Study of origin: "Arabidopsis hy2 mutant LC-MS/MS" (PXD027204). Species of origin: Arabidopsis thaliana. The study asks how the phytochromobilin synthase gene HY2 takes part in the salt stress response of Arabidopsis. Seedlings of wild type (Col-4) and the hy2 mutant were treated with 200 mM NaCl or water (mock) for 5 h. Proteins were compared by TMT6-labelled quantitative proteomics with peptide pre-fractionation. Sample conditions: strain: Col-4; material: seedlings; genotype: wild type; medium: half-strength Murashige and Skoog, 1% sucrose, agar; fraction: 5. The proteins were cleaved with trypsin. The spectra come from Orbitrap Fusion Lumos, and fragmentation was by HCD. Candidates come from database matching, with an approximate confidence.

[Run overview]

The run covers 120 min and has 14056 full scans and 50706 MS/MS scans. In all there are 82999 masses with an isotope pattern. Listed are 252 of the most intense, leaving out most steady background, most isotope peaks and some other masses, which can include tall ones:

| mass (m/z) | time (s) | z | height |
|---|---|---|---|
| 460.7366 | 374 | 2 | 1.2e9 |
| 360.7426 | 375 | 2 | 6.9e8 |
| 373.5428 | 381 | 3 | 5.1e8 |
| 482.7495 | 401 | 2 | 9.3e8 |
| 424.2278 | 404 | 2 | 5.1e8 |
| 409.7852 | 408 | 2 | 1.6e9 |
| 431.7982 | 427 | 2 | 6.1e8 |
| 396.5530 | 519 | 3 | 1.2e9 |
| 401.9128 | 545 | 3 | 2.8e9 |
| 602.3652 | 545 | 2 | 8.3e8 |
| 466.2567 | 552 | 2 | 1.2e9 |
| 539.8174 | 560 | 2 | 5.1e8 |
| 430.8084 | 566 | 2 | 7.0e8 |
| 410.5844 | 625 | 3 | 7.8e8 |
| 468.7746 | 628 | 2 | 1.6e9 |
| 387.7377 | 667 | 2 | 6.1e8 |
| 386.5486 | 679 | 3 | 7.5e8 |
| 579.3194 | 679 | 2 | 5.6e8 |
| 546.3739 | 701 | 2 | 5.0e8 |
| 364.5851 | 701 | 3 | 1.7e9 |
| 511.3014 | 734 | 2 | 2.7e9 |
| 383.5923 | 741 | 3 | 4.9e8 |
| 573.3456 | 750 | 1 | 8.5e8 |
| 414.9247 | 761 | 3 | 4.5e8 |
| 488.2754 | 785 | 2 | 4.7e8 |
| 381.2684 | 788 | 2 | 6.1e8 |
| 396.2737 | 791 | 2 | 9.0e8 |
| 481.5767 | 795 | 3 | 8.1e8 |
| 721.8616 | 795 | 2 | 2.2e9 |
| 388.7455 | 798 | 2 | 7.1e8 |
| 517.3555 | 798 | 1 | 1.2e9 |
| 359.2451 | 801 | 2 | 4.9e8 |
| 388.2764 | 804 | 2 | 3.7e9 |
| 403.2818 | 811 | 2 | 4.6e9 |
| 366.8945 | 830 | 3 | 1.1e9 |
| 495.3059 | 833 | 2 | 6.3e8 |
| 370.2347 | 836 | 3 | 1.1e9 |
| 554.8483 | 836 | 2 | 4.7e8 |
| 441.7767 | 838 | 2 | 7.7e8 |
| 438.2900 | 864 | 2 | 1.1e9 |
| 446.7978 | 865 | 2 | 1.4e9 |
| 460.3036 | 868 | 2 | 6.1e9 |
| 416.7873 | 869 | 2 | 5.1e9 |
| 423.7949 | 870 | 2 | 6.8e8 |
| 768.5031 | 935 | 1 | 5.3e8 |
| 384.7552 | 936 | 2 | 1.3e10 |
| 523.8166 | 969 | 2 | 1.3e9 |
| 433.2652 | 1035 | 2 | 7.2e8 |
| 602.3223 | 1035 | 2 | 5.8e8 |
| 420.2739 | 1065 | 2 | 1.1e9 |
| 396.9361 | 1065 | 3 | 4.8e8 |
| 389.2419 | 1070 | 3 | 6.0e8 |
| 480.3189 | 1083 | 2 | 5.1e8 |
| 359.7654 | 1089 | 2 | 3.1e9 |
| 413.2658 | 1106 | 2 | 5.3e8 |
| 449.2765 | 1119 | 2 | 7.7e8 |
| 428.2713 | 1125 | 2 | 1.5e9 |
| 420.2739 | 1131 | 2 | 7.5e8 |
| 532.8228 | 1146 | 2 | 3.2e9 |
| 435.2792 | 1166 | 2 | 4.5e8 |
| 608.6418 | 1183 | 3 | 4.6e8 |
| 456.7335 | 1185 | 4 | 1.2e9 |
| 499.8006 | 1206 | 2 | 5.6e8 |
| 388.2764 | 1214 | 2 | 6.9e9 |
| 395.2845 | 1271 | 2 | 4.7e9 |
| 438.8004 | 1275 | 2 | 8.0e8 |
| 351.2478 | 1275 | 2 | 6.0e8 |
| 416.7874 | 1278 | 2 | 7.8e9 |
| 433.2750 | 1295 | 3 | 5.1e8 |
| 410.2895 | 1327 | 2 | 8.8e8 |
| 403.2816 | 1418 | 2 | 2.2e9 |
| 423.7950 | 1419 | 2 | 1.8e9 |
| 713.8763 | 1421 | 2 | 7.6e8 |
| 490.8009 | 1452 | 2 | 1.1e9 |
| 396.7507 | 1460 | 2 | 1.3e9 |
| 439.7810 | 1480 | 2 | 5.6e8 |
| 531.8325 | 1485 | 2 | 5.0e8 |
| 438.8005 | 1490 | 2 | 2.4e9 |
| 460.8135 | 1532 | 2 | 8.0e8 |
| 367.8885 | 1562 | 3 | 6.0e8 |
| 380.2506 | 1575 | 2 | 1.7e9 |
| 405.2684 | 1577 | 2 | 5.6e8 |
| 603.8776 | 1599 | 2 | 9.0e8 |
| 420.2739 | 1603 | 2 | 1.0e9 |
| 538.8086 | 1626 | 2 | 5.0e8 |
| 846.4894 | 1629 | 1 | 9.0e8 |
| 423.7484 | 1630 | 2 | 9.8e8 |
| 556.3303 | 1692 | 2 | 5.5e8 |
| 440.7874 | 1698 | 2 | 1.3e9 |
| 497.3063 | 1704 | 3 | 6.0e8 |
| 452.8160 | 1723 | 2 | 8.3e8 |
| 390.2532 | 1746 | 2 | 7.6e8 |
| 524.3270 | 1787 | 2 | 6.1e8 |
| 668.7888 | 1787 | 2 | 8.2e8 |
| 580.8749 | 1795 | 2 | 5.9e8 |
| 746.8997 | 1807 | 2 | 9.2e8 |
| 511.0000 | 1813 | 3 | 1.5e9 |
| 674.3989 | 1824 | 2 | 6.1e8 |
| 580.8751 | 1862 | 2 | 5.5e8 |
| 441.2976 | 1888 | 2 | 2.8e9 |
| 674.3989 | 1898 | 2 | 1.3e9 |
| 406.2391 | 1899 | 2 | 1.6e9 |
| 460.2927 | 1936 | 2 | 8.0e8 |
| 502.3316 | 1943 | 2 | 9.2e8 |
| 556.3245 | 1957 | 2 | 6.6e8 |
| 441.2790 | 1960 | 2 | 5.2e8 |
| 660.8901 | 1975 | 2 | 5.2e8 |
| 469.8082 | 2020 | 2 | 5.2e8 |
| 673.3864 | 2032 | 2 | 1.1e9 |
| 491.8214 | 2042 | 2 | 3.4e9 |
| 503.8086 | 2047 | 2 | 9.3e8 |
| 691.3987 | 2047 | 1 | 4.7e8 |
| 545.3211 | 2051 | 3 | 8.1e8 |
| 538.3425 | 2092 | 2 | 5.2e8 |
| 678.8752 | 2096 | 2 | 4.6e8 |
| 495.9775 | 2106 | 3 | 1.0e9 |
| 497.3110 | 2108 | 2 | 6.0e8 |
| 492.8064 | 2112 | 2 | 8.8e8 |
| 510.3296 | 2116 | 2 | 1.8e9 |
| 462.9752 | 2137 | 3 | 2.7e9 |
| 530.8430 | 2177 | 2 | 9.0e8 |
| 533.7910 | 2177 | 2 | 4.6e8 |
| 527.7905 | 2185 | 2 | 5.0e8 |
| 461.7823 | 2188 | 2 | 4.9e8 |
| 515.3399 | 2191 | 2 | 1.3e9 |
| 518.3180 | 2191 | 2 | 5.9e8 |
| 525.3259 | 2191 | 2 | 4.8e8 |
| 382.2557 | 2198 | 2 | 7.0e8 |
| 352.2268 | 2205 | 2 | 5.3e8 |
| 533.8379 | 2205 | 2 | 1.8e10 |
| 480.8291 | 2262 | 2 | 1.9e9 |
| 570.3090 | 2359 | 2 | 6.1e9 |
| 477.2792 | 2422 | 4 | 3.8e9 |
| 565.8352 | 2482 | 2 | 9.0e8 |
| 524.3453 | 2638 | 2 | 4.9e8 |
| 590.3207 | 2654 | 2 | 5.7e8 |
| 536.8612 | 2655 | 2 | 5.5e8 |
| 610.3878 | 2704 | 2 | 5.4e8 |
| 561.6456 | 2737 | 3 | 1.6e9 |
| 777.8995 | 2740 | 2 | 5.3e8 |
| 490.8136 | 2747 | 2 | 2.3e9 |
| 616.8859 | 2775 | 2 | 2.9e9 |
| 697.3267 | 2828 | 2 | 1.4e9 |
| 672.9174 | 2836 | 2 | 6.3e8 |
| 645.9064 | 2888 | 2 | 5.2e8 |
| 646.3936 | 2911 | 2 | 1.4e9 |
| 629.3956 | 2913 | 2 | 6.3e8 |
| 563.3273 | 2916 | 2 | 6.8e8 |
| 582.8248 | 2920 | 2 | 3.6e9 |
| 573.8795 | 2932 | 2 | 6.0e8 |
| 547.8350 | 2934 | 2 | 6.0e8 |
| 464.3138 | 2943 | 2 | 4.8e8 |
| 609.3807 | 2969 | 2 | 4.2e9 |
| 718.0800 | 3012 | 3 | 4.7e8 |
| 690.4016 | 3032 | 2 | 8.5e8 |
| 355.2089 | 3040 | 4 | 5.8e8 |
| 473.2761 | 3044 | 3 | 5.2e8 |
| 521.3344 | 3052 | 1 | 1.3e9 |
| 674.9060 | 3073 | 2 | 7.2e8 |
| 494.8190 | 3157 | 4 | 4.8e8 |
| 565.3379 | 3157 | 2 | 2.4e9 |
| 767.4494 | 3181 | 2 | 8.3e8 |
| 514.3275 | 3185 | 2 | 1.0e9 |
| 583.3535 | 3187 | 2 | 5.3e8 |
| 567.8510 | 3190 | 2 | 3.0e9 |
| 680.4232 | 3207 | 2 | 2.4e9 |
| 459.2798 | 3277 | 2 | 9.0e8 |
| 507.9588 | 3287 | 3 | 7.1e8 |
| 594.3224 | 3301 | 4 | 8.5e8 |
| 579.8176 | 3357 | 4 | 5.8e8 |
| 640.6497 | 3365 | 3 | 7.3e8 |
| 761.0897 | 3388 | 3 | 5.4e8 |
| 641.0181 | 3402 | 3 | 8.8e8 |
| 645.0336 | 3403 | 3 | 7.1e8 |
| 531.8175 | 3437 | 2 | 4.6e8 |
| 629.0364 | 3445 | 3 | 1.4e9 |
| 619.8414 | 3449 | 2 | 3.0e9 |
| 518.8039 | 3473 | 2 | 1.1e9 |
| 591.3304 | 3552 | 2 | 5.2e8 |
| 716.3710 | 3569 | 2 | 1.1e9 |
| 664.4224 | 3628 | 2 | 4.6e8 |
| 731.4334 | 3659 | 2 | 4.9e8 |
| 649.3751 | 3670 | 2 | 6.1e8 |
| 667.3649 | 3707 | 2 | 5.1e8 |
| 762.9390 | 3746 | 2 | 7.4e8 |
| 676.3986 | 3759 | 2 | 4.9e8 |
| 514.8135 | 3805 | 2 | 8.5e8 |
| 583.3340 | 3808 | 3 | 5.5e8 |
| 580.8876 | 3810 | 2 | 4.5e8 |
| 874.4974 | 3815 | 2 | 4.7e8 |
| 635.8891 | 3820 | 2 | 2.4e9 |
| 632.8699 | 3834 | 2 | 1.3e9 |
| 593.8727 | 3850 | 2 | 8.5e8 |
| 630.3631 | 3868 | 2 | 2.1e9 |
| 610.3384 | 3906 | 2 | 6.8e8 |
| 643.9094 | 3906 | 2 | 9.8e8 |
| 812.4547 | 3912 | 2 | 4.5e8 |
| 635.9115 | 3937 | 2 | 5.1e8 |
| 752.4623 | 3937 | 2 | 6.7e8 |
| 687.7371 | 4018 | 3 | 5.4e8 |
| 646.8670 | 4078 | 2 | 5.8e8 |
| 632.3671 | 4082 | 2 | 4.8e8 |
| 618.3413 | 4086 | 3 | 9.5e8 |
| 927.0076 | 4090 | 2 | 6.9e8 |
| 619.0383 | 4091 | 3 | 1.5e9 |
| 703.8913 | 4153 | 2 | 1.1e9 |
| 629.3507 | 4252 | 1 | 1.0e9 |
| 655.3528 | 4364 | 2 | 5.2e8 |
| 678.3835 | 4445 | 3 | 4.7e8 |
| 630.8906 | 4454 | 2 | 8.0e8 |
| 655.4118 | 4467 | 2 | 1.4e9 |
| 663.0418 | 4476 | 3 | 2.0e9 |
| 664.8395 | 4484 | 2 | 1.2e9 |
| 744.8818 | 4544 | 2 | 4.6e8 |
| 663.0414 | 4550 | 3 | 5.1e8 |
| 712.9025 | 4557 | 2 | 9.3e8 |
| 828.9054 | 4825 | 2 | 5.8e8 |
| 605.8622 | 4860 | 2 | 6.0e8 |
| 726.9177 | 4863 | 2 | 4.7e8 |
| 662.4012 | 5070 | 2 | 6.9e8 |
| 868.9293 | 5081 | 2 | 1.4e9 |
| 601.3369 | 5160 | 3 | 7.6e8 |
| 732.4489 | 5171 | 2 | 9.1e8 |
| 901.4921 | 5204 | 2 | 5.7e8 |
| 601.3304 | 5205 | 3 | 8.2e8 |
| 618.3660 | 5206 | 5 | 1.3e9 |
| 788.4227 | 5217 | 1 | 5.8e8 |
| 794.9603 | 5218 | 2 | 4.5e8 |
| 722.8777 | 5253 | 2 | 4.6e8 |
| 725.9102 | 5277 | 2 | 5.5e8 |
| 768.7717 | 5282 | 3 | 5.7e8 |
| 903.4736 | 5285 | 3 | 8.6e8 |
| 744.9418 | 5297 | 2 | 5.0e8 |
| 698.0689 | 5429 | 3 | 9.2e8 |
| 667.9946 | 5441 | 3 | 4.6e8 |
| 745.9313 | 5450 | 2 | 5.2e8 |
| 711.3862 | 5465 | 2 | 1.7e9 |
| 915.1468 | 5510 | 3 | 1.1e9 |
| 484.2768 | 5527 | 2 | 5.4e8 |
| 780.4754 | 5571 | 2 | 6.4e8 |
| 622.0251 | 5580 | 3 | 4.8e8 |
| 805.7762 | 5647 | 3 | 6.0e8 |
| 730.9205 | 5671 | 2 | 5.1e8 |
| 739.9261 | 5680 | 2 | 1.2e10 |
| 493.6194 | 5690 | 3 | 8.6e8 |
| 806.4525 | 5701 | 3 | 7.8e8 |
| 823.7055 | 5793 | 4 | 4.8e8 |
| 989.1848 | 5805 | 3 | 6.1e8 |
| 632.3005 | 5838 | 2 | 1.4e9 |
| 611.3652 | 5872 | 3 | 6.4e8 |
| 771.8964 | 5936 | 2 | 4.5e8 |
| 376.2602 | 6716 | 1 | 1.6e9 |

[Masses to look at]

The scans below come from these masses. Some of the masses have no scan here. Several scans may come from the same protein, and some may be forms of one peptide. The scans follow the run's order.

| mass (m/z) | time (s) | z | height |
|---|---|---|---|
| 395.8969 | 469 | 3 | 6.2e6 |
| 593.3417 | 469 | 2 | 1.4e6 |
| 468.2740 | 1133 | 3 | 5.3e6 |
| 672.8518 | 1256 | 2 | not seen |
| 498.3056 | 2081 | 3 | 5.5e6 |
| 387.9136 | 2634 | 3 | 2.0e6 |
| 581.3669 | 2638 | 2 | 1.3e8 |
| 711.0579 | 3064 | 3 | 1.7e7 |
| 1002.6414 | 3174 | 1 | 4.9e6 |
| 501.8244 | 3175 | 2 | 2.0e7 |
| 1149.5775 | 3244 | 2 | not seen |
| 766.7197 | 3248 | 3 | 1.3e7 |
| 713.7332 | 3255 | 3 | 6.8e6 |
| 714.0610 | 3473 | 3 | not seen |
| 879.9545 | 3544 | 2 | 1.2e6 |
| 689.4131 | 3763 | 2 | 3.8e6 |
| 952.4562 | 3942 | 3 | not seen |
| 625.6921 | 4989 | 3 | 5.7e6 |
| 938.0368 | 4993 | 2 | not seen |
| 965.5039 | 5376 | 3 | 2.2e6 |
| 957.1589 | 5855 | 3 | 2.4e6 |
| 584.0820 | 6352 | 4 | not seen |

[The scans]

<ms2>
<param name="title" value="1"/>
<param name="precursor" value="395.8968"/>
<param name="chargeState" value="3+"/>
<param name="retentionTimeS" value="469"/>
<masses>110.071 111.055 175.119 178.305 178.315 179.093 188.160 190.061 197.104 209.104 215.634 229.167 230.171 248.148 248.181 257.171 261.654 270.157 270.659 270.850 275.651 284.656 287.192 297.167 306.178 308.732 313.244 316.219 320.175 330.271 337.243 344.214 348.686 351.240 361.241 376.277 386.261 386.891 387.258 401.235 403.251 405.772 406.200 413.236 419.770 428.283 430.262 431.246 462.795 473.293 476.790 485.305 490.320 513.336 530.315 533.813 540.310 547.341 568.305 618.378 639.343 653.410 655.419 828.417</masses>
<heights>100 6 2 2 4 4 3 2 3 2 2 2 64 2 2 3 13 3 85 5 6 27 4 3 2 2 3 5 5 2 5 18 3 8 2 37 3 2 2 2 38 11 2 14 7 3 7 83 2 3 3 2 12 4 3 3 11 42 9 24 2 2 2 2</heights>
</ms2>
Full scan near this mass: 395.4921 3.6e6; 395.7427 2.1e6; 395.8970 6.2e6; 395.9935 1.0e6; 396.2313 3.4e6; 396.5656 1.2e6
Possible peptides:
* (tmt)-GGSHAGNK(tmt) 99%
Protein: Bifunctional enolase 2/transcriptional activator (ENO2, P25696)
Labelled peaks: 110.071: imm(H), 431.246: b3, 230.171: cleaved tag, 547.341: y3, 403.251: a3, 376.277: y1, 284.656: b4²⁺, 618.378: y4, 344.214: b2, 413.236: b3-H2O, 490.320: y2, 540.310: a4, 568.305: b4, 275.651: b4-H2O²⁺, 316.219: a2, 320.175: b5²⁺, 287.192: b1, 473.293: y2-NH3, 348.686: b6²⁺, 530.315: y3-NH3, 639.343: b5, 209.104: internal HA

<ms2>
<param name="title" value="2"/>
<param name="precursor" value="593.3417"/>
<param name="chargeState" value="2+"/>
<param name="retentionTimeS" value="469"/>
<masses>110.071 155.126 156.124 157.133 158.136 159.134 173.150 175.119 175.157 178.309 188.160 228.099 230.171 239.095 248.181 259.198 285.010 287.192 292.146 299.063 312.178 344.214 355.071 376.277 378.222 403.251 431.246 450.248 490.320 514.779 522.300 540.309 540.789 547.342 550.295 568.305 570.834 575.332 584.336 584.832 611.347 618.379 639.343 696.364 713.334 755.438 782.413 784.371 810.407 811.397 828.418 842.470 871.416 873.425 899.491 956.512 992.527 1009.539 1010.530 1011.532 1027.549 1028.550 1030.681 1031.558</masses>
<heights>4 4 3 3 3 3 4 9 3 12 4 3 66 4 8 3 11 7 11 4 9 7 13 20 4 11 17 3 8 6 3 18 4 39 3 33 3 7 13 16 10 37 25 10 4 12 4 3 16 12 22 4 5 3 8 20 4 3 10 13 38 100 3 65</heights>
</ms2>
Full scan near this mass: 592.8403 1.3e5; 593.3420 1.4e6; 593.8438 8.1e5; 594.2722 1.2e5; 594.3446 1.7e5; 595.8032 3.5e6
Same neutral mass as scan 1, in a different charge state and at about the same time. Shared peaks include scan 1's b2, b3, b4, b5, y1, y2, y3 and y4.
Possible peptides:
* (tmt)-GGSHAGNK(tmt) 99%
Protein: Bifunctional enolase 2/transcriptional activator (ENO2, P25696)
Labelled peaks: 230.171: cleaved tag, 547.342: y3, 618.379: y4, 568.305: b4, 639.343: b5, 376.277: y1, 540.309: a4, 431.246: b3, 810.407: b7, 584.832: p-NH3²⁺, 584.336: p-H2O²⁺, 755.438: y5, 403.251: a3, 696.364: b6, 611.347: a5, 899.491: y7, 490.320: y2, 344.214: b2, 287.192: b1, 782.413: a7, 110.071: imm(H), 378.222: y5²⁺, 842.470: y6, 550.295: b4-H2O, 259.198: a1, 450.248: y7²⁺

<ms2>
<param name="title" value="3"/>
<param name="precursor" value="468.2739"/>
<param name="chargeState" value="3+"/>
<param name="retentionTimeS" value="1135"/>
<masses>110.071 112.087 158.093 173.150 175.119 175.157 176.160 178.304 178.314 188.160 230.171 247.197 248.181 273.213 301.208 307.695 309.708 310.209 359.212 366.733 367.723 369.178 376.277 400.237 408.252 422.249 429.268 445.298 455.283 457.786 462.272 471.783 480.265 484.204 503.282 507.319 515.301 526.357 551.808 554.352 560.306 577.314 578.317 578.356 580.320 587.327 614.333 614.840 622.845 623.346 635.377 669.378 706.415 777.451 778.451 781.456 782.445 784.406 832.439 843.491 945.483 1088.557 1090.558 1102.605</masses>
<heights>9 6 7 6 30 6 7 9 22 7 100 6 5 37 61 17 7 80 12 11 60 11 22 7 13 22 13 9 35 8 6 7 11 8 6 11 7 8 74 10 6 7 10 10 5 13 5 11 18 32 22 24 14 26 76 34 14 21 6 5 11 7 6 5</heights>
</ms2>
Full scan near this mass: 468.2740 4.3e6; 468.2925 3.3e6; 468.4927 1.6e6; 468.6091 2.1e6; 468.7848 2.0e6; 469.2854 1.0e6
Possible peptides:
* (tmt)-APGVDDSK(tmt)R 99%
Protein: Beta-adaptin-like protein A (BETAA-AD, Q9LDK9)
Labelled peaks: 230.171: cleaved tag, 310.209: y3²⁺, 551.808: y8²⁺, 301.208: b1, 367.723: y4²⁺, 273.213: a1, 455.283: b3, 175.119: y1, 669.378: b5, 784.406: b6, 359.212: y4-NH3²⁺, 369.178: internal PGVD, 554.352: b4, 445.298: internal SK(tmt), 484.204: internal PGVDD, 526.357: a4, 158.093: y1-NH3, 832.439: y5-NH3, 462.272: p-H2O³⁺, 503.282: y7²⁺, 112.087: imm(R-NH3), 1102.605: y8

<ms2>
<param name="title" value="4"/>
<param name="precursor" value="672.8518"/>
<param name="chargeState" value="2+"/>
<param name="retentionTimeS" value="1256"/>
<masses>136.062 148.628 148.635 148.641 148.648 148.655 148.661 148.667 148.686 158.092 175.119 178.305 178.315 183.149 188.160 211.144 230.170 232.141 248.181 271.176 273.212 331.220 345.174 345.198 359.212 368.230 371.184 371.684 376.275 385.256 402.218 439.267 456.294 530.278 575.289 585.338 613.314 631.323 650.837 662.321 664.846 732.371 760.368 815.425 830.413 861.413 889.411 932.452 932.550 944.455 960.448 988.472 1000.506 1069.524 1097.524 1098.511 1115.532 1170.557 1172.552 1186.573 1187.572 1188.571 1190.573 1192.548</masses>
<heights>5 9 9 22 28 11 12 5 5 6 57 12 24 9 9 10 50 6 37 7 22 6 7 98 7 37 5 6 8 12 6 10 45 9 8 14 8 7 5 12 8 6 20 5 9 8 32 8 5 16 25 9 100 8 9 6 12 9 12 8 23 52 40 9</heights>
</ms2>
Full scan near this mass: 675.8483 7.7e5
Possible peptides:
* (tmt)-N(deam)GQTEEAPLR 99%
Protein: Thiohydroximate-O-sulfate sulfur/sulfate-lyase (nitrile-forming) NSP4 (NSP4, O04316)
Labelled peaks: 1000.506: y9, 345.198: b1, 175.119: y1, 230.170: cleaved tag, 456.294: y4, 368.230: y3-NH3, 889.411: b6, 960.448: b7, 760.368: b5, 585.338: y5, 385.256: y3, 211.144: internal PL, 439.267: y4-NH3, 183.149: internal PL-CO, 530.278: b3, 932.452: a7, 613.314: b4-H2O, 861.413: a6, 271.176: y2-NH3, 631.323: b4, 158.092: y1-NH3, 402.218: b2, 732.371: a5, 815.425: y7

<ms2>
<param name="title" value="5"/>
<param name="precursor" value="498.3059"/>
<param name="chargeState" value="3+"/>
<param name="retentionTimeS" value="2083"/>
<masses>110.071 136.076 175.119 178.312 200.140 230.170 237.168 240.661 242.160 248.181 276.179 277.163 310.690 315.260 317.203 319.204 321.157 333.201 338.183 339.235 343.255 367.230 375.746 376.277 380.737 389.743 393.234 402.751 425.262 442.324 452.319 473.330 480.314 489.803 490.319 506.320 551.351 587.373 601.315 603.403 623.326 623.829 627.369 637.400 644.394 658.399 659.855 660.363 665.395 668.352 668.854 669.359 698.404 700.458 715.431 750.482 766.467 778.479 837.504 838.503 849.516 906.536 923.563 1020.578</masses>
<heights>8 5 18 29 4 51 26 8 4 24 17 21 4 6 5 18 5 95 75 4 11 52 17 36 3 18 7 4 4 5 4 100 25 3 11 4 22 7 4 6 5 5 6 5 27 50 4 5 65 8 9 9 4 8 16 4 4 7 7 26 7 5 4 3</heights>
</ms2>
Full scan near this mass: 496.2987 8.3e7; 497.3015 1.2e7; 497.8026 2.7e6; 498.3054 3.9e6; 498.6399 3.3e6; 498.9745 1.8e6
Possible peptides:
* (tmt)-HIANLAGNPK(tmt) 99%
Protein: Bifunctional enolase 2/transcriptional activator (ENO2, P25696)
Labelled peaks: 473.330: y2, 333.201: b4²⁺, 665.395: b4, 367.230: b1, 230.170: cleaved tag, 376.277: y1, 644.394: y4, 237.168: y2²⁺, 480.314: b2, 551.351: b3, 389.743: b5²⁺, 276.179: b3²⁺, 715.431: y5, 110.071: imm(H), 240.661: b2²⁺, 778.479: b5, 587.373: y3, 849.516: b6, 627.369: y4-NH3, 637.400: a4, 906.536: b7, 750.482: a5, 452.319: a2, 339.235: a1, 698.404: y5-NH3, 425.262: b6²⁺, 380.737: b5-H2O²⁺, 1020.578: b8

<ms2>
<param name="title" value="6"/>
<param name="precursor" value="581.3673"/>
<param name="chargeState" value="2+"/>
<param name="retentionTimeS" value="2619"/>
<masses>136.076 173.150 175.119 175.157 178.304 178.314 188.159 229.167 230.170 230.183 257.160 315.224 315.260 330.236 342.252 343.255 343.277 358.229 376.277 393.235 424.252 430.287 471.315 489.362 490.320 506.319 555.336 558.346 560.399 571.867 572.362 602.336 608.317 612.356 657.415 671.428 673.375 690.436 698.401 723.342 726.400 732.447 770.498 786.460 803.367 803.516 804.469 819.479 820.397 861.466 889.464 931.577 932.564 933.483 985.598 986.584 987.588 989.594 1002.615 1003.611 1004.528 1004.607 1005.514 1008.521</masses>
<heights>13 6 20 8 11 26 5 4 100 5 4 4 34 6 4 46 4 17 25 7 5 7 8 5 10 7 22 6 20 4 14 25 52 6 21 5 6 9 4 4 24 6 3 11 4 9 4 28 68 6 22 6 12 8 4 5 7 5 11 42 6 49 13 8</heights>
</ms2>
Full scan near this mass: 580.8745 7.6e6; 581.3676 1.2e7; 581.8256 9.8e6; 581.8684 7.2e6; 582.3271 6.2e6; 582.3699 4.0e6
Possible peptides:
* (tmt)-ISGDALK(tmt) 90%
Protein: Bifunctional enolase 2/transcriptional activator (ENO2, P25696)
Labelled peaks: 230.170: cleaved tag, 343.255: b1, 315.260: a1, 819.479: y6, 602.336: b4, 376.277: y1, 657.415: y4-H2O, 560.399: y3, 572.362: p-H2O²⁺, 786.460: b6, 430.287: b2, 673.375: b5, 732.447: y5, 489.362: y2

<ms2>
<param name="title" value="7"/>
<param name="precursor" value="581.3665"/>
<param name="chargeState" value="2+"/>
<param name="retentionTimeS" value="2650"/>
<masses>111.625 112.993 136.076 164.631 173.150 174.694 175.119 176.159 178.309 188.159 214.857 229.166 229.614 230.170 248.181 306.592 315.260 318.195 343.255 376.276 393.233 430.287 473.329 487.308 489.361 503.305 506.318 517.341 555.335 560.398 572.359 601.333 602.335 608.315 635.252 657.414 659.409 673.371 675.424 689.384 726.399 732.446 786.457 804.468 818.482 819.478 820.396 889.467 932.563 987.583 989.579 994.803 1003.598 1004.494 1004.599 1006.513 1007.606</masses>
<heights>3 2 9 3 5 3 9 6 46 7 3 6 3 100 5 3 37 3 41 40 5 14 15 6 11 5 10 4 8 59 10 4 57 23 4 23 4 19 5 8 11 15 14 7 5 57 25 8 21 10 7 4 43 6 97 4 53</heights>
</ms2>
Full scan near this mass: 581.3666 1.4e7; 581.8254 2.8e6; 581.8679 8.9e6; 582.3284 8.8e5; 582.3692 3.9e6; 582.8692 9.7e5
The same precursor as scan 6. Recurring here: scan 6's b4, b5, b6, y1, y2, y3, y5 and y6.
Possible peptides:
* (tmt)-ISGDALK(tmt) 99%
Protein: Bifunctional enolase 2/transcriptional activator (ENO2, P25696)
Labelled peaks: 230.170: cleaved tag, 560.398: y3, 819.478: y6, 602.335: b4, 343.255: b1, 376.276: y1, 315.260: a1, 657.414: y4-H2O, 673.371: b5, 732.446: y5, 430.287: b2, 786.457: b6, 489.361: y2, 572.359: p-H2O²⁺, 487.308: b3, 675.424: y4

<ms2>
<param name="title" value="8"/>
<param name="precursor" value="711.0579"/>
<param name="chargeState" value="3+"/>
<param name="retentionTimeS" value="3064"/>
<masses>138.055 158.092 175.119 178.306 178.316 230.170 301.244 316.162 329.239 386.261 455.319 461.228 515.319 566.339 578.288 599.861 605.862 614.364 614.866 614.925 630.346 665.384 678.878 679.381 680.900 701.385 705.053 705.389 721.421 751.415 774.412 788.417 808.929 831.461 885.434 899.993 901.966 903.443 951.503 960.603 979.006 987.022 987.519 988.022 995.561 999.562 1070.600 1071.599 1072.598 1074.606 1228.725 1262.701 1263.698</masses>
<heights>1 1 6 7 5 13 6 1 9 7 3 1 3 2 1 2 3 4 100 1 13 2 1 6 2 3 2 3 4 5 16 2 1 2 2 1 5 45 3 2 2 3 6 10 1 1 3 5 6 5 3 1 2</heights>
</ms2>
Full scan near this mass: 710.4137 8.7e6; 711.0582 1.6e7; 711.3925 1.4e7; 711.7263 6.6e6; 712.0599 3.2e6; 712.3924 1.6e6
Possible peptides:
* (tmt)-VWDASDPK(tmt)PVSASSAR 99%
Protein: AT5G14540 protein (At5g14540, B9DHK3)
Labelled peaks: 614.866: y10²⁺, 903.443: b6, 774.412: y8, 630.346: b3, 230.170: cleaved tag, 329.239: b1, 175.119: y1, 679.381: b8²⁺, 301.244: a1, 751.415: y13²⁺, 901.966: y15²⁺, 515.319: b2, 455.319: internal PK(tmt), 701.385: b4, 1228.725: y10, 705.389: p-NH3³⁺, 605.862: y10-H2O²⁺, 788.417: b5, 566.339: y9²⁺, 705.053: p-H2O³⁺, 885.434: b6-H2O, 158.092: y1-NH3, 808.929: y14²⁺, 578.288: y6, 316.162: y3-NH3, 899.993: b13²⁺

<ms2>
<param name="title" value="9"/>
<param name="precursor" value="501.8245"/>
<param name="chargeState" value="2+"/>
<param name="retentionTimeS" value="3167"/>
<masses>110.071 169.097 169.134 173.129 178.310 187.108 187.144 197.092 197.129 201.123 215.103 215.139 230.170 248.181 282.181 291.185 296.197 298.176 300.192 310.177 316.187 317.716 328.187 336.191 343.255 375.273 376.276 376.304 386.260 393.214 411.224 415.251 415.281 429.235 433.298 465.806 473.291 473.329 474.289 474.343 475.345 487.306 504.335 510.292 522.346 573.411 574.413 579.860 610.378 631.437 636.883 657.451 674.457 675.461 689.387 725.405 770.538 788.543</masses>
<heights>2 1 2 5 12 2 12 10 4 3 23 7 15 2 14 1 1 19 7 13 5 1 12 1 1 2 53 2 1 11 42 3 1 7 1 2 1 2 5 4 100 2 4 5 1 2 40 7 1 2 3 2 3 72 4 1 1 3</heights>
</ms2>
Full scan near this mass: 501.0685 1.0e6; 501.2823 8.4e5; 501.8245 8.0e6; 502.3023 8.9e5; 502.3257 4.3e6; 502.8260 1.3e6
Possible peptides:
* (ac)-ATITVVK(tmt) 99%
Protein: Bifunctional enolase 2/transcriptional activator (ENO2, P25696) (or a close relative)
Labelled peaks: 475.345: y2, 675.461: y4, 376.276: y1, 411.224: b4-H2O, 574.413: y3, 215.103: b2, 298.176: internal TIT-H2O, 230.170: cleaved tag, 310.177: b3-H2O, 328.187: b3, 187.144: internal TI-CO, 197.092: b2-H2O, 429.235: b4, 215.139: internal TI, 300.192: a3, 173.129: internal TV-CO, 510.292: b5-H2O, 316.187: internal TIT, 197.129: internal TI-H2O, 788.543: y5, 201.123: internal TV, 657.451: y4-H2O, 187.108: a2, 386.260: y5-NH3²⁺, 770.538: y5-H2O

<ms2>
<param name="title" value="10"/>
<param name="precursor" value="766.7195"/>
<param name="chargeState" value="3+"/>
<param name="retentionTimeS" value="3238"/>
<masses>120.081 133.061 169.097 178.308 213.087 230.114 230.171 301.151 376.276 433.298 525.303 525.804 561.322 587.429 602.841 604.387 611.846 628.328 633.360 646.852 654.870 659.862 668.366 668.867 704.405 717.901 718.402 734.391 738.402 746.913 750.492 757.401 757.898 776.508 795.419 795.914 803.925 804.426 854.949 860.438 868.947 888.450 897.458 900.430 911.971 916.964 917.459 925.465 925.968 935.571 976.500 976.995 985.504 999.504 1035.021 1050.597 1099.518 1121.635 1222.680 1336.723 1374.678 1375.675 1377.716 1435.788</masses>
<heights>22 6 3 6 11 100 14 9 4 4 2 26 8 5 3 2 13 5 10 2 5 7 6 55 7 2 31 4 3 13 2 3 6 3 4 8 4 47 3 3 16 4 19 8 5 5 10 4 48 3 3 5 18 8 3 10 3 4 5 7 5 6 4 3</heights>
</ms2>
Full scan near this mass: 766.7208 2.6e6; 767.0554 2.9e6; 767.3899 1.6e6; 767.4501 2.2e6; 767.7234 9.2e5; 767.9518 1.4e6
Possible peptides:
* (tmt)-K(tmt)YGQDATNVGDEGGFAPN 99%
Protein: Bifunctional enolase 2/transcriptional activator (ENO2, P25696)
Labelled peaks: 230.114: y2, 668.867: b8²⁺, 925.968: b14²⁺, 804.426: b11²⁺, 718.402: b9²⁺, 525.804: b5²⁺, 120.081: imm(F), 897.458: b13²⁺, 868.947: b12²⁺, 230.171: cleaved tag, 746.913: b10²⁺, 611.846: b7²⁺, 213.087: y2-NH3, 1050.597: b5, 917.459: b14-NH3²⁺, 301.151: y3, 999.504: b15²⁺, 795.914: b11-NH3²⁺, 561.322: b6²⁺, 659.862: b8-H2O²⁺, 1336.723: b8, 133.061: y1, 587.429: b1, 916.964: b14-H2O²⁺, 1222.680: b7, 1121.635: b6, 888.450: b13-H2O²⁺, 795.419: b11-H2O²⁺, 738.402: b10-NH3²⁺, 1435.788: b9, 1035.021: b16²⁺, 602.841: b7-H2O²⁺, 860.438: b12-NH3²⁺, 935.571: b4, 169.097: internal AP, 750.492: b2

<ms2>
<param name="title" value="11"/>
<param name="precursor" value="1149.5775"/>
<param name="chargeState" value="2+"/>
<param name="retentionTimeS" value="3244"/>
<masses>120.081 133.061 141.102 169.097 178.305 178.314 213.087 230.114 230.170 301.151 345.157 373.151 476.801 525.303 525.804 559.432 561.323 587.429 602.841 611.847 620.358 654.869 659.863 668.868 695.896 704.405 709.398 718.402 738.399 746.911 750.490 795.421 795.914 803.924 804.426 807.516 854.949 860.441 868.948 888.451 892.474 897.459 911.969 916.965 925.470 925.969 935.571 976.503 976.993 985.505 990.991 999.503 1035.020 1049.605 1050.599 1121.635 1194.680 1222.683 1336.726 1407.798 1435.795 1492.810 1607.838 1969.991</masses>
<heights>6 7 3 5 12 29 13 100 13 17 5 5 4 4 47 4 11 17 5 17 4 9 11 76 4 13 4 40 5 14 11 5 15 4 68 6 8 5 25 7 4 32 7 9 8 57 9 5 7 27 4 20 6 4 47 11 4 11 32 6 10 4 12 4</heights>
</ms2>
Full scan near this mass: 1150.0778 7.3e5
Same neutral mass as scan 10, at another charge and at about the same time. Shared peaks include scan 10's b12²⁺, b13²⁺, b14²⁺, b15²⁺, b16²⁺, y1, y2 and y3.
Possible peptides:
* (tmt)-K(tmt)YGQDATNVGDEGGFAPN 99%
Protein: Bifunctional enolase 2/transcriptional activator (ENO2, P25696)
Labelled peaks: 230.114: y2, 804.426: b11²⁺, 925.969: b14²⁺, 1050.599: b5, 718.402: b9²⁺, 897.459: b13²⁺, 1336.726: b8, 868.948: b12²⁺, 999.503: b15²⁺, 301.151: y3, 587.429: b1, 795.914: b11-NH3²⁺, 746.911: b10²⁺, 213.087: y2-NH3, 230.170: cleaved tag, 1607.838: b11, 750.490: b2, 1121.635: b6, 1222.683: b7, 1435.795: b9, 935.571: b4, 916.965: b14-H2O²⁺, 133.061: y1, 888.451: b13-H2O²⁺, 120.081: imm(F), 807.516: b3, 1035.020: b16²⁺, 1407.798: a9, 169.097: internal AP, 738.399: b10-NH3²⁺, 795.421: b11-H2O²⁺, 860.441: b12-NH3²⁺, 559.432: a1, 709.398: b9-H2O²⁺, 990.991: b15-NH3²⁺, 1492.810: b10, 141.102: internal AP-CO

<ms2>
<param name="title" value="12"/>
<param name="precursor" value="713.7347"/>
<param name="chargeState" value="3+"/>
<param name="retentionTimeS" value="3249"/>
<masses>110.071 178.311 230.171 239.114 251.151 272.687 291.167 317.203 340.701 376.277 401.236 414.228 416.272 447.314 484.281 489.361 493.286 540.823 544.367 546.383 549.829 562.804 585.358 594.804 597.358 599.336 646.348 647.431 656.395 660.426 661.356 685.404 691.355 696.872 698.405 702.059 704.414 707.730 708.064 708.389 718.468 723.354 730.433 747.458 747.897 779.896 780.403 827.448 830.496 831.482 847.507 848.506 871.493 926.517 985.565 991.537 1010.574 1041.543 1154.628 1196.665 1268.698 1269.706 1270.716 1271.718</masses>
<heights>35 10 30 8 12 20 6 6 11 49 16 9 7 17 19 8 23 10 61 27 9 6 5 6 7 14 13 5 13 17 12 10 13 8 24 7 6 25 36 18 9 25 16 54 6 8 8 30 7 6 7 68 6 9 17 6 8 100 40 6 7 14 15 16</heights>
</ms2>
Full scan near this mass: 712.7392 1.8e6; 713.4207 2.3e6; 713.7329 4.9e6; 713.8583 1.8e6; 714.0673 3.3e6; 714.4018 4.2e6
Possible peptides:
* (tmt)-GNPTVEVDIHTSNGIK(tmt) 99%
Protein: Bifunctional enolase 2/transcriptional activator (ENO2, P25696)
Labelled peaks: 1041.543: b8, 848.506: y6, 747.458: y5, 376.277: y1, 1154.628: b9, 708.064: p-NH3³⁺, 110.071: imm(H), 230.171: cleaved tag, 827.448: b6, 546.383: y3, 707.730: p-H2O³⁺, 698.405: b5, 493.286: y7²⁺, 484.281: y7-H2O²⁺, 985.565: y7, 660.426: y4, 401.236: b2, 730.433: y5-NH3, 599.336: b4, 646.348: b10²⁺, 251.151: internal IH, 540.823: y8-H2O²⁺, 549.829: y8²⁺, 926.517: b7, 696.872: b11²⁺, 489.361: y2, 239.114: internal HT, 830.496: y6-H2O, 831.482: y6-NH3
Further peaks fit a co-eluting peptide: (tmt)-SVYEATGLK(tmt) (2+, m/z 713.42): 416.272: b2, 647.431: y4, 718.468: y5, 847.507: y6, 1010.574: y7

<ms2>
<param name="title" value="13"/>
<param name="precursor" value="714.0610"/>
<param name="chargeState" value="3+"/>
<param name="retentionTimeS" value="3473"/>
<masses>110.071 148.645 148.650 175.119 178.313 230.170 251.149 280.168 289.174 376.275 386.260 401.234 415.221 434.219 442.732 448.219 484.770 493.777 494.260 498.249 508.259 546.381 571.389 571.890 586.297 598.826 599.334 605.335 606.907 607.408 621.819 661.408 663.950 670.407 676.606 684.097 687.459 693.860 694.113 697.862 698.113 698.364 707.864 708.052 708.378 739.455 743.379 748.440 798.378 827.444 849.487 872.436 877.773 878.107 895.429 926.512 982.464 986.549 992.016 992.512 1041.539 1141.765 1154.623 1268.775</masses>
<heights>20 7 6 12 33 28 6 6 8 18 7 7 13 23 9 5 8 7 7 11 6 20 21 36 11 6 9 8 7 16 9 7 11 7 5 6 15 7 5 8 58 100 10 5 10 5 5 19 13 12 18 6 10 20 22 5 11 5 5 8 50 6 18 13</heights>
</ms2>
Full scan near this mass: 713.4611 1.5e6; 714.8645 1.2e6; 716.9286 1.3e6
Against scan 12, the neutral mass is about 0.98 Da heavier. Shared peaks include that scan's b2, b4, b6, b7, b8, b9, y1 and y3. Moved by the same mass, divided by the ion's charge: that scan's y4 to 661.408, y5 to 748.440, y6 to 849.487, y7 to 986.549, y7²⁺ to 493.777.
Possible peptides:
* (tmt)-GNPTVEVDIHTSN(deam)GIK(tmt) 99%
Protein: Bifunctional enolase 2/transcriptional activator (ENO2, P25696)
Labelled peaks: 1041.539: b8, 230.170: cleaved tag, 546.381: y3, 110.071: imm(H), 748.440: y5, 849.487: y6, 1154.623: b9, 376.275: y1, 827.444: b6, 708.378: p-NH3³⁺, 599.334: b4, 484.770: y7-H2O²⁺, 401.234: b2, 661.408: y4, 493.777: y7²⁺, 598.826: y9-H2O²⁺, 708.052: p-H2O³⁺, 986.549: y7, 926.512: b7

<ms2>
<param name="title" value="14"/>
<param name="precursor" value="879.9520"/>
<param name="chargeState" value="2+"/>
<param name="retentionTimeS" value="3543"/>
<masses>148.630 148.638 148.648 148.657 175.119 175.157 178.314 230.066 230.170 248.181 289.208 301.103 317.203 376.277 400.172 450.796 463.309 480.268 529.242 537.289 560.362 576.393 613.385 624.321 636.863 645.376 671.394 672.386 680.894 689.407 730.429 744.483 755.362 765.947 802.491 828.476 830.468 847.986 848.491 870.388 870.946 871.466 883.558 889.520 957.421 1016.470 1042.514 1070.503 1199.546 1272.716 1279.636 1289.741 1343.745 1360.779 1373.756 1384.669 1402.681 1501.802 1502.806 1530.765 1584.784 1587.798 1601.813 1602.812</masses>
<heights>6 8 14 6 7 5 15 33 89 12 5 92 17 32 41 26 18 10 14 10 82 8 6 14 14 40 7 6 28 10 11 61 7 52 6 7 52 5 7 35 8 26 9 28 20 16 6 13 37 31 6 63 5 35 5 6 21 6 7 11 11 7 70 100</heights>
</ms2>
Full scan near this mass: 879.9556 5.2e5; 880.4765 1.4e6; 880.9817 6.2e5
Possible peptides:
* (tmt)-SYGSMDSLEPSK(tmt) 99%
Protein: AT5G14540 protein (At5g14540, B9DHK3)
Labelled peaks: 230.170: cleaved tag, 560.362: y3, 1199.546: b9, 870.388: b6, 376.277: y1, 889.520: y6, 957.421: b7, 463.309: y2, 317.203: b1, 624.321: b4, 1070.503: b8, 480.268: b2, 689.407: y4, 537.289: b3, 870.946: p-H2O²⁺, 755.362: b5, 671.394: y4-H2O, 1279.636: y10, 1042.514: a8, 802.491: y5, 289.208: a1

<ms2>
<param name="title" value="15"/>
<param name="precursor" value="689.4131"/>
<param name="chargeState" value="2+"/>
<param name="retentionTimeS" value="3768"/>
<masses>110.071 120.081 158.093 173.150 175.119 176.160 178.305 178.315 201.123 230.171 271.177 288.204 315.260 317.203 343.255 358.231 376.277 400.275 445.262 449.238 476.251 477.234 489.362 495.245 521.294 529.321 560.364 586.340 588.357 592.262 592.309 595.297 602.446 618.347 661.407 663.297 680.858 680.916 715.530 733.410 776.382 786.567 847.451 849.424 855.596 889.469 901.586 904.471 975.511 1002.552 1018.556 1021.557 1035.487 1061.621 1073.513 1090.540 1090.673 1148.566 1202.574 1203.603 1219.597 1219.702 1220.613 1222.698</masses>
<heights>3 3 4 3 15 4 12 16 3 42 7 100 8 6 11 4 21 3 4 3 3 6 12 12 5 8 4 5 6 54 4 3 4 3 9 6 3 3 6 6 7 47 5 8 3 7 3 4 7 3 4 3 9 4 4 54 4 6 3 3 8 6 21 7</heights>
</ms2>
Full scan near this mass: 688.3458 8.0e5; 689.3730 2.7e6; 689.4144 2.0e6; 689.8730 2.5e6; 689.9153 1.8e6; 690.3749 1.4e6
Possible peptides:
* (tmt)-SC(cam)N(deam)ALLLK(tmt) 99%
Protein: Bifunctional enolase 2/transcriptional activator (ENO2, P25696) (or a close relative)
Labelled peaks: 592.262: b3, 786.567: y5, 230.171: cleaved tag, 376.277: y1, 489.362: y2, 776.382: b5, 889.469: b6, 663.297: b4, 715.530: y4, 317.203: b1, 477.234: b2, 602.446: y3, 1061.621: y7, 901.586: y6, 1002.552: b7, 449.238: a2

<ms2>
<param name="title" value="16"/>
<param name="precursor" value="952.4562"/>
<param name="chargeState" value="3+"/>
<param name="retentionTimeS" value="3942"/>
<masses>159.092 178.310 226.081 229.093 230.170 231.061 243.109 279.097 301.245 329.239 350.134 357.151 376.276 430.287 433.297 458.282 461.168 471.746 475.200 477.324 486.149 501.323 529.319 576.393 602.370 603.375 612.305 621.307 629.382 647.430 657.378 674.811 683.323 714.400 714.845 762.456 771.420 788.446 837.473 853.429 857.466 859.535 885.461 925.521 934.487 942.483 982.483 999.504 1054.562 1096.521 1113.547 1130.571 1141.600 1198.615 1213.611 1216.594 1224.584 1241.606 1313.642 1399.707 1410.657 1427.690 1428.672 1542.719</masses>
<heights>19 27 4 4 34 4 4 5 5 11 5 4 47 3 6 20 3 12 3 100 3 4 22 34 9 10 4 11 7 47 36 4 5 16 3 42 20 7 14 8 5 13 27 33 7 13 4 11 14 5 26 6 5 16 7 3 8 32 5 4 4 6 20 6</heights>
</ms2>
Possible peptides:
* (tmt)-VEAQGGNGGNQWDDGSEYDAVTK(tmt) 99%
Protein: Thiohydroximate-O-sulfate sulfur/sulfate-lyase (nitrile-forming) NSP4 (NSP4, O04316)
Labelled peaks: 477.324: y2, 647.430: y4, 376.276: y1, 762.456: y5, 657.378: b4, 230.170: cleaved tag, 576.393: y3, 925.521: y6, 1241.606: b11, 885.461: b7, 1113.547: b10, 529.319: b3, 771.420: b6, 1428.672: y11, 458.282: b2, 159.092: imm(W), 1198.615: y9, 714.400: b5, 1054.562: y7, 942.483: b8, 329.239: b1, 999.504: b9, 1224.584: b11-NH3, 1213.611: a11, 629.382: a4, 1542.719: b13, 1427.690: b12, 1313.642: y10, 350.134: internal YDA, 1096.521: b10-NH3, 1141.600: y8, 279.097: internal YD, 857.466: a7, 301.245: a1, 982.483: b9-NH3, 243.109: internal NQ, 1410.657: b12-NH3, 357.151: internal QGGN, 501.323: a3, 229.093: internal GGN, 231.061: internal DD, 430.287: a2, 714.845: y11²⁺

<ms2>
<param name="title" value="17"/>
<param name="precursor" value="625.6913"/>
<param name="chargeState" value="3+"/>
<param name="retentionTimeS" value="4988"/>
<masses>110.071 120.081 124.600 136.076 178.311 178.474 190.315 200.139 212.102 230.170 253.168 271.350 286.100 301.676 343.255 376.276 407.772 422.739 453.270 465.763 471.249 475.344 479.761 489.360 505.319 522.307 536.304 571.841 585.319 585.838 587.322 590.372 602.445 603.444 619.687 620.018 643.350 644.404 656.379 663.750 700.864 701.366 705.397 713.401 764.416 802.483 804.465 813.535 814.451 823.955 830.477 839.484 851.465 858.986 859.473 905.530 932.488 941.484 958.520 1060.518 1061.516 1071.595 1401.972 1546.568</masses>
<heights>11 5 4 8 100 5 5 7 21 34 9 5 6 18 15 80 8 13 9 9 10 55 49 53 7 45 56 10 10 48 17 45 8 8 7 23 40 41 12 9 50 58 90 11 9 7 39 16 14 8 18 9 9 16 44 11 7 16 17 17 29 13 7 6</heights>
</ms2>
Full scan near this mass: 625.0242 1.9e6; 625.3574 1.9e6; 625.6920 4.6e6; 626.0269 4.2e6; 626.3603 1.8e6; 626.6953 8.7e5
Possible peptides:
* (tmt)-TRDLENLVDDVK(tmt) 99%
Protein: AT5G14540 protein (At5g14540, B9DHK3)
Labelled peaks: 705.397: y4, 376.276: y1, 701.366: b10²⁺+i, 536.304: b7²⁺, 475.344: y2, 700.864: b10²⁺, 479.761: b6²⁺, 585.838: b8²⁺, 590.372: y3, 643.350: b9²⁺, 804.465: y5, 230.170: cleaved tag, 620.018: p-NH3³⁺, 301.676: b3²⁺, 958.520: b6, 941.484: b6-NH3, 422.739: b5²⁺, 1071.595: b7, 585.319: b3-NH3, 471.249: b6-NH3²⁺, 764.416: y11-NH3²⁺, 619.687: p-H2O³⁺
Further peaks fit a co-eluting peptide: (tmt)-LPTDGTMDPNILK(tmt) (3+, m/z 625.02): 489.360: y2, 602.445: y3, 656.379: b4, 713.401: b5, 813.535: y5, 814.451: b6, 1060.518: b8

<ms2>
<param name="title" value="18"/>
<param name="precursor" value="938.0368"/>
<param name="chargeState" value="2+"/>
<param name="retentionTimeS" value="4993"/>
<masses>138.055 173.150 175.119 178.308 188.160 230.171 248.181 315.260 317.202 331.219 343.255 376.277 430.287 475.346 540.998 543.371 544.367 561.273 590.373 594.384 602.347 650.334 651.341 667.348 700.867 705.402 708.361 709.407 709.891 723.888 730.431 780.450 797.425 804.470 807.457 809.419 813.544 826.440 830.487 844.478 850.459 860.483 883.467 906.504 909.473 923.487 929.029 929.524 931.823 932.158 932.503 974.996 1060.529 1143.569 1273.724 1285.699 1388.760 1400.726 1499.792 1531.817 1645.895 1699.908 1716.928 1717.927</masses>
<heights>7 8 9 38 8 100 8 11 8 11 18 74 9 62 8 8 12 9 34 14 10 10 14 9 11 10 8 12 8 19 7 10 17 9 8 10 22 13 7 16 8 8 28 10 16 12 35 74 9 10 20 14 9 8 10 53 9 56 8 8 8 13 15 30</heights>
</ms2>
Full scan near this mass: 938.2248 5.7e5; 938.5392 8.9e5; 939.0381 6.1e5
The same neutral mass as scan 17, at another charge and at about the same time. The peaks in common include scan 17's b10²⁺, y1, y2, y3, y4 and y5.
Possible peptides:
* (tmt)-TRDLENLVDDVK(tmt) 99%
Protein: AT5G14540 protein (At5g14540, B9DHK3)
Labelled peaks: 230.171: cleaved tag, 929.524: p-NH3²⁺, 376.277: y1, 475.346: y2, 1400.726: b10, 1285.699: b9, 929.029: p-H2O²⁺, 590.373: y3, 844.478: b5, 331.219: b1, 700.867: b10²⁺, 602.347: b3, 1273.724: y9, 705.402: y4, 804.470: y5, 1388.760: y10, 1499.792: b11

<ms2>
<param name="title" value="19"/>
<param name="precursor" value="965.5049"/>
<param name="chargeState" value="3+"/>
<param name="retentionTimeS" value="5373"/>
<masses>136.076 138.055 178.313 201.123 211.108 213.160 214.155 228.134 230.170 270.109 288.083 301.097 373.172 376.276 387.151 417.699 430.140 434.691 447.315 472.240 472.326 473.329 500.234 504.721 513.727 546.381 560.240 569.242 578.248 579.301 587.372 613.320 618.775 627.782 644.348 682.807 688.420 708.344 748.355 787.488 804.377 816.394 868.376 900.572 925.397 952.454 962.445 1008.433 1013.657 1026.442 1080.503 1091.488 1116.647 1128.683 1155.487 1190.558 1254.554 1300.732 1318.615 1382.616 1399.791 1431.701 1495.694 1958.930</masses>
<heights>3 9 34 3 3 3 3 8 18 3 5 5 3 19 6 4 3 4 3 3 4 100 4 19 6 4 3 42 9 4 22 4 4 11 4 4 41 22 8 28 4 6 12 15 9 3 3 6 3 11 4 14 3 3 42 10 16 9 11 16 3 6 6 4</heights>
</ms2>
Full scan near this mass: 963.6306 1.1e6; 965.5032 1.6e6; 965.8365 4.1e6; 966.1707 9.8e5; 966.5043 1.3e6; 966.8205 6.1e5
Possible peptides:
* (tmt)-M(ox)TTEC(cam)GTEVQIVGDDLLVTNPK(tmt) 99%
Protein: Bifunctional enolase 2/transcriptional activator (ENO2, P25696)
Labelled peaks: 473.329: y2, 1155.487: b8, 688.420: y4, 787.488: y5, 587.372: y3, 708.344: b4, 376.276: y1, 230.170: cleaved tag, 1254.554: b9, 1382.616: b10, 900.572: y6, 1091.488: b8-CH4SO, 868.376: b5, 1318.615: b10-CH4SO, 1026.442: b7, 1190.558: b9-CH4SO, 925.397: b6, 1300.732: y10, 228.134: internal VQ, 1495.694: b11, 387.151: internal VGDD, 1008.433: b7-H2O, 1431.701: b11-CH4SO, 288.083: internal GDD, 579.301: b3, 644.348: b4-CH4SO, 804.377: b5-CH4SO, 1013.657: y7, 1128.683: y8, 962.445: b7-CH4SO, 201.123: internal VT, 1399.791: y11, 213.160: internal IV

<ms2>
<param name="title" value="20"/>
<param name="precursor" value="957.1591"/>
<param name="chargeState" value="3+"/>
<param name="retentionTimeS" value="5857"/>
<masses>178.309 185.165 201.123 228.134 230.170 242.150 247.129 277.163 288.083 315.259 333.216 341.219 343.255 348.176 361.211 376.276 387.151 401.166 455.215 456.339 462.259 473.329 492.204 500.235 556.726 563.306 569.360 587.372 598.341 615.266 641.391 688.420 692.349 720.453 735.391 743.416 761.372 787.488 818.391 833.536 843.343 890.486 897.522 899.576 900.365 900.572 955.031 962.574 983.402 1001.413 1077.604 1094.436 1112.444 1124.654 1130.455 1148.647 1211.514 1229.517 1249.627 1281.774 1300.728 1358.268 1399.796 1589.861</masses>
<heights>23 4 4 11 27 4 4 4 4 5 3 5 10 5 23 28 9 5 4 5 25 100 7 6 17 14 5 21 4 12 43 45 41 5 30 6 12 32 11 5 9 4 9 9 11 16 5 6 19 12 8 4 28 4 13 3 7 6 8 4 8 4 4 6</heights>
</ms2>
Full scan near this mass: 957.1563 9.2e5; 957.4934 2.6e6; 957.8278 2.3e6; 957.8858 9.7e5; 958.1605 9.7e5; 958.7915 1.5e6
Relative to scan 19, the neutral mass is about 25.04 Da lighter. Recurring here: scan 19's y1, y2, y3, y4, y5, y6, y10 and y11. Moved by the same mass: scan 19's b5 to 843.343, b6 to 900.365, b7 to 1001.413, b8 to 1130.455, b9 to 1229.517.
Possible peptides:
* (tmt)-MTTEC(triox)GTEVQIVGDDLLVTNPK(tmt) 90%
Protein: Bifunctional enolase 2/transcriptional activator (ENO2, P25696)
Labelled peaks: 473.329: y2, 688.420: y4, 692.349: b4, 787.488: y5, 1112.444: b8-H2O, 376.276: y1, 230.170: cleaved tag, 462.259: b2, 361.211: b1, 587.372: y3, 983.402: b7-H2O, 900.572: y6, 563.306: b3, 1130.455: b8, 1001.413: b7, 228.134: internal VQ, 900.365: b6, 387.151: internal VGDD, 843.343: b5, 1300.728: y10, 1211.514: b9-H2O, 1229.517: b9, 569.360: y3-H2O, 341.219: internal VQI, 401.166: internal GDDL, 201.123: internal VT, 1399.796: y11, 288.083: internal GDD, 242.150: internal QI, 333.216: a1

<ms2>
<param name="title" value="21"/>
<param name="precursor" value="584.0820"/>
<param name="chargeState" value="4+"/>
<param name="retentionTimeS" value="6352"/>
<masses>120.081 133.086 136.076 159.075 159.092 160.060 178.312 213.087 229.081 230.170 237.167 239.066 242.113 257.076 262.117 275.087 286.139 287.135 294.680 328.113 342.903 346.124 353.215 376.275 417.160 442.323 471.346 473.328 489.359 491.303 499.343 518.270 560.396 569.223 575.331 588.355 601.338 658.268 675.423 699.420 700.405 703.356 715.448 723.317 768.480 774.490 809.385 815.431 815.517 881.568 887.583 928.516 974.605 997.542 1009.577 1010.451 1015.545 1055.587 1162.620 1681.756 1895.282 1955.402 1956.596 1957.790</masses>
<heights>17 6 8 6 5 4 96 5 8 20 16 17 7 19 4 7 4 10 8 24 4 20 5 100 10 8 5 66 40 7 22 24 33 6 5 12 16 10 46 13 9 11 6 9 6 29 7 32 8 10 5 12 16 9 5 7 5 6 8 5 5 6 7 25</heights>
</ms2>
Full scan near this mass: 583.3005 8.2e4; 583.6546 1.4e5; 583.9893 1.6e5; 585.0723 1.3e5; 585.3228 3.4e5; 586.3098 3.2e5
Possible peptides:
* (tmt)-LEEVDLSFNELAGTLPK(tmt) 99%
Protein: Probable LRR receptor-like serine/threonine-protein kinase IRK (IRK, Q9LY03)
Labelled peaks: 376.275: y1, 473.328: y2, 815.431: b5, 230.170: cleaved tag, 120.081: imm(F), 601.338: b3, 237.167: y2²⁺, 928.516: b6, 700.405: b4, 997.542: b7-H2O, 815.517: y6, 1162.620: b8, 1015.545: b7

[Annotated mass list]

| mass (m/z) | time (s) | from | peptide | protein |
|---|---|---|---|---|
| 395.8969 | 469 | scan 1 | (tmt)-GGSHAGNK(tmt) | ENO2 |
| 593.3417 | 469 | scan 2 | (tmt)-GGSHAGNK(tmt) | ENO2 |
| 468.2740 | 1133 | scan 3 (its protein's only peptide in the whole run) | (tmt)-APGVDDSK(tmt)R | BETAA-AD (rests on one peptide) |
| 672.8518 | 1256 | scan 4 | (tmt)-N(deam)GQTEEAPLR | NSP4 |
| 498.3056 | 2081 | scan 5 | (tmt)-HIANLAGNPK(tmt) | ENO2 |
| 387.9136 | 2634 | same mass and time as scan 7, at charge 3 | (tmt)-ISGDALK(tmt) | ENO2 |
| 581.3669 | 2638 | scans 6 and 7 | (tmt)-ISGDALK(tmt) | ENO2 |
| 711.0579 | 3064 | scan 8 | (tmt)-VWDASDPK(tmt)PVSASSAR | AT5G14540 protein (B9DHK3) |
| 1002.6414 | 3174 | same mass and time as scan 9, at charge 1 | (ac)-ATITVVK(tmt) | ENO2 (or a close relative) |
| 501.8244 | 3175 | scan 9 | (ac)-ATITVVK(tmt) | ENO2 (or a close relative) |
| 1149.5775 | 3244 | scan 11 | (tmt)-K(tmt)YGQDATNVGDEGGFAPN | ENO2 |
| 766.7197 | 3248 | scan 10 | (tmt)-K(tmt)YGQDATNVGDEGGFAPN | ENO2 |
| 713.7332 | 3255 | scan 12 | (tmt)-GNPTVEVDIHTSNGIK(tmt) | ENO2 |
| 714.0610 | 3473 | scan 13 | (tmt)-GNPTVEVDIHTSN(deam)GIK(tmt) | ENO2 |
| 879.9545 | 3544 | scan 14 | (tmt)-SYGSMDSLEPSK(tmt) | AT5G14540 protein (B9DHK3) |
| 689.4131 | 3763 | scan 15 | (tmt)-SC(cam)N(deam)ALLLK(tmt) | ENO2 (or a close relative) |
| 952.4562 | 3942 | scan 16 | (tmt)-VEAQGGNGGNQWDDGSEYDAVTK(tmt) | NSP4 |
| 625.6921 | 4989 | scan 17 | (tmt)-TRDLENLVDDVK(tmt) | AT5G14540 protein (B9DHK3) |
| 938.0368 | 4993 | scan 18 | (tmt)-TRDLENLVDDVK(tmt) | AT5G14540 protein (B9DHK3) |
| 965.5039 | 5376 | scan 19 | (tmt)-M(ox)TTEC(cam)GTEVQIVGDDLLVTNPK(tmt) | ENO2 |
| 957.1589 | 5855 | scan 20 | (tmt)-MTTEC(triox)GTEVQIVGDDLLVTNPK(tmt) | ENO2 |
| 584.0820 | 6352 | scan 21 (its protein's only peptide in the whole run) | (tmt)-LEEVDLSFNELAGTLPK(tmt) | IRK (rests on one peptide) |

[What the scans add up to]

- Scans 1, 2, 5, 6, 7, 9, 10, 11, 12, 13, 15, 19 and 20: 8 peptides of Bifunctional enolase 2/transcriptional activator (ENO2, P25696). These scans cover residues 2-8, 17-32, 138-147, 160-167, 204-221, 278-284, 314-335 and 345-352 of its 444 residues. 2 of the peptides could also come from a close relative.
- Scans 4 and 16: 2 peptides of Thiohydroximate-O-sulfate sulfur/sulfate-lyase (nitrile-forming) NSP4 (NSP4, O04316). These scans cover residues 5-27 and 47-56 of its 619 residues.
- Scans 8, 14, 17 and 18: 3 peptides of AT5G14540 protein (At5g14540, B9DHK3). These scans cover residues 85-112 and 159-170 of its 547 residues.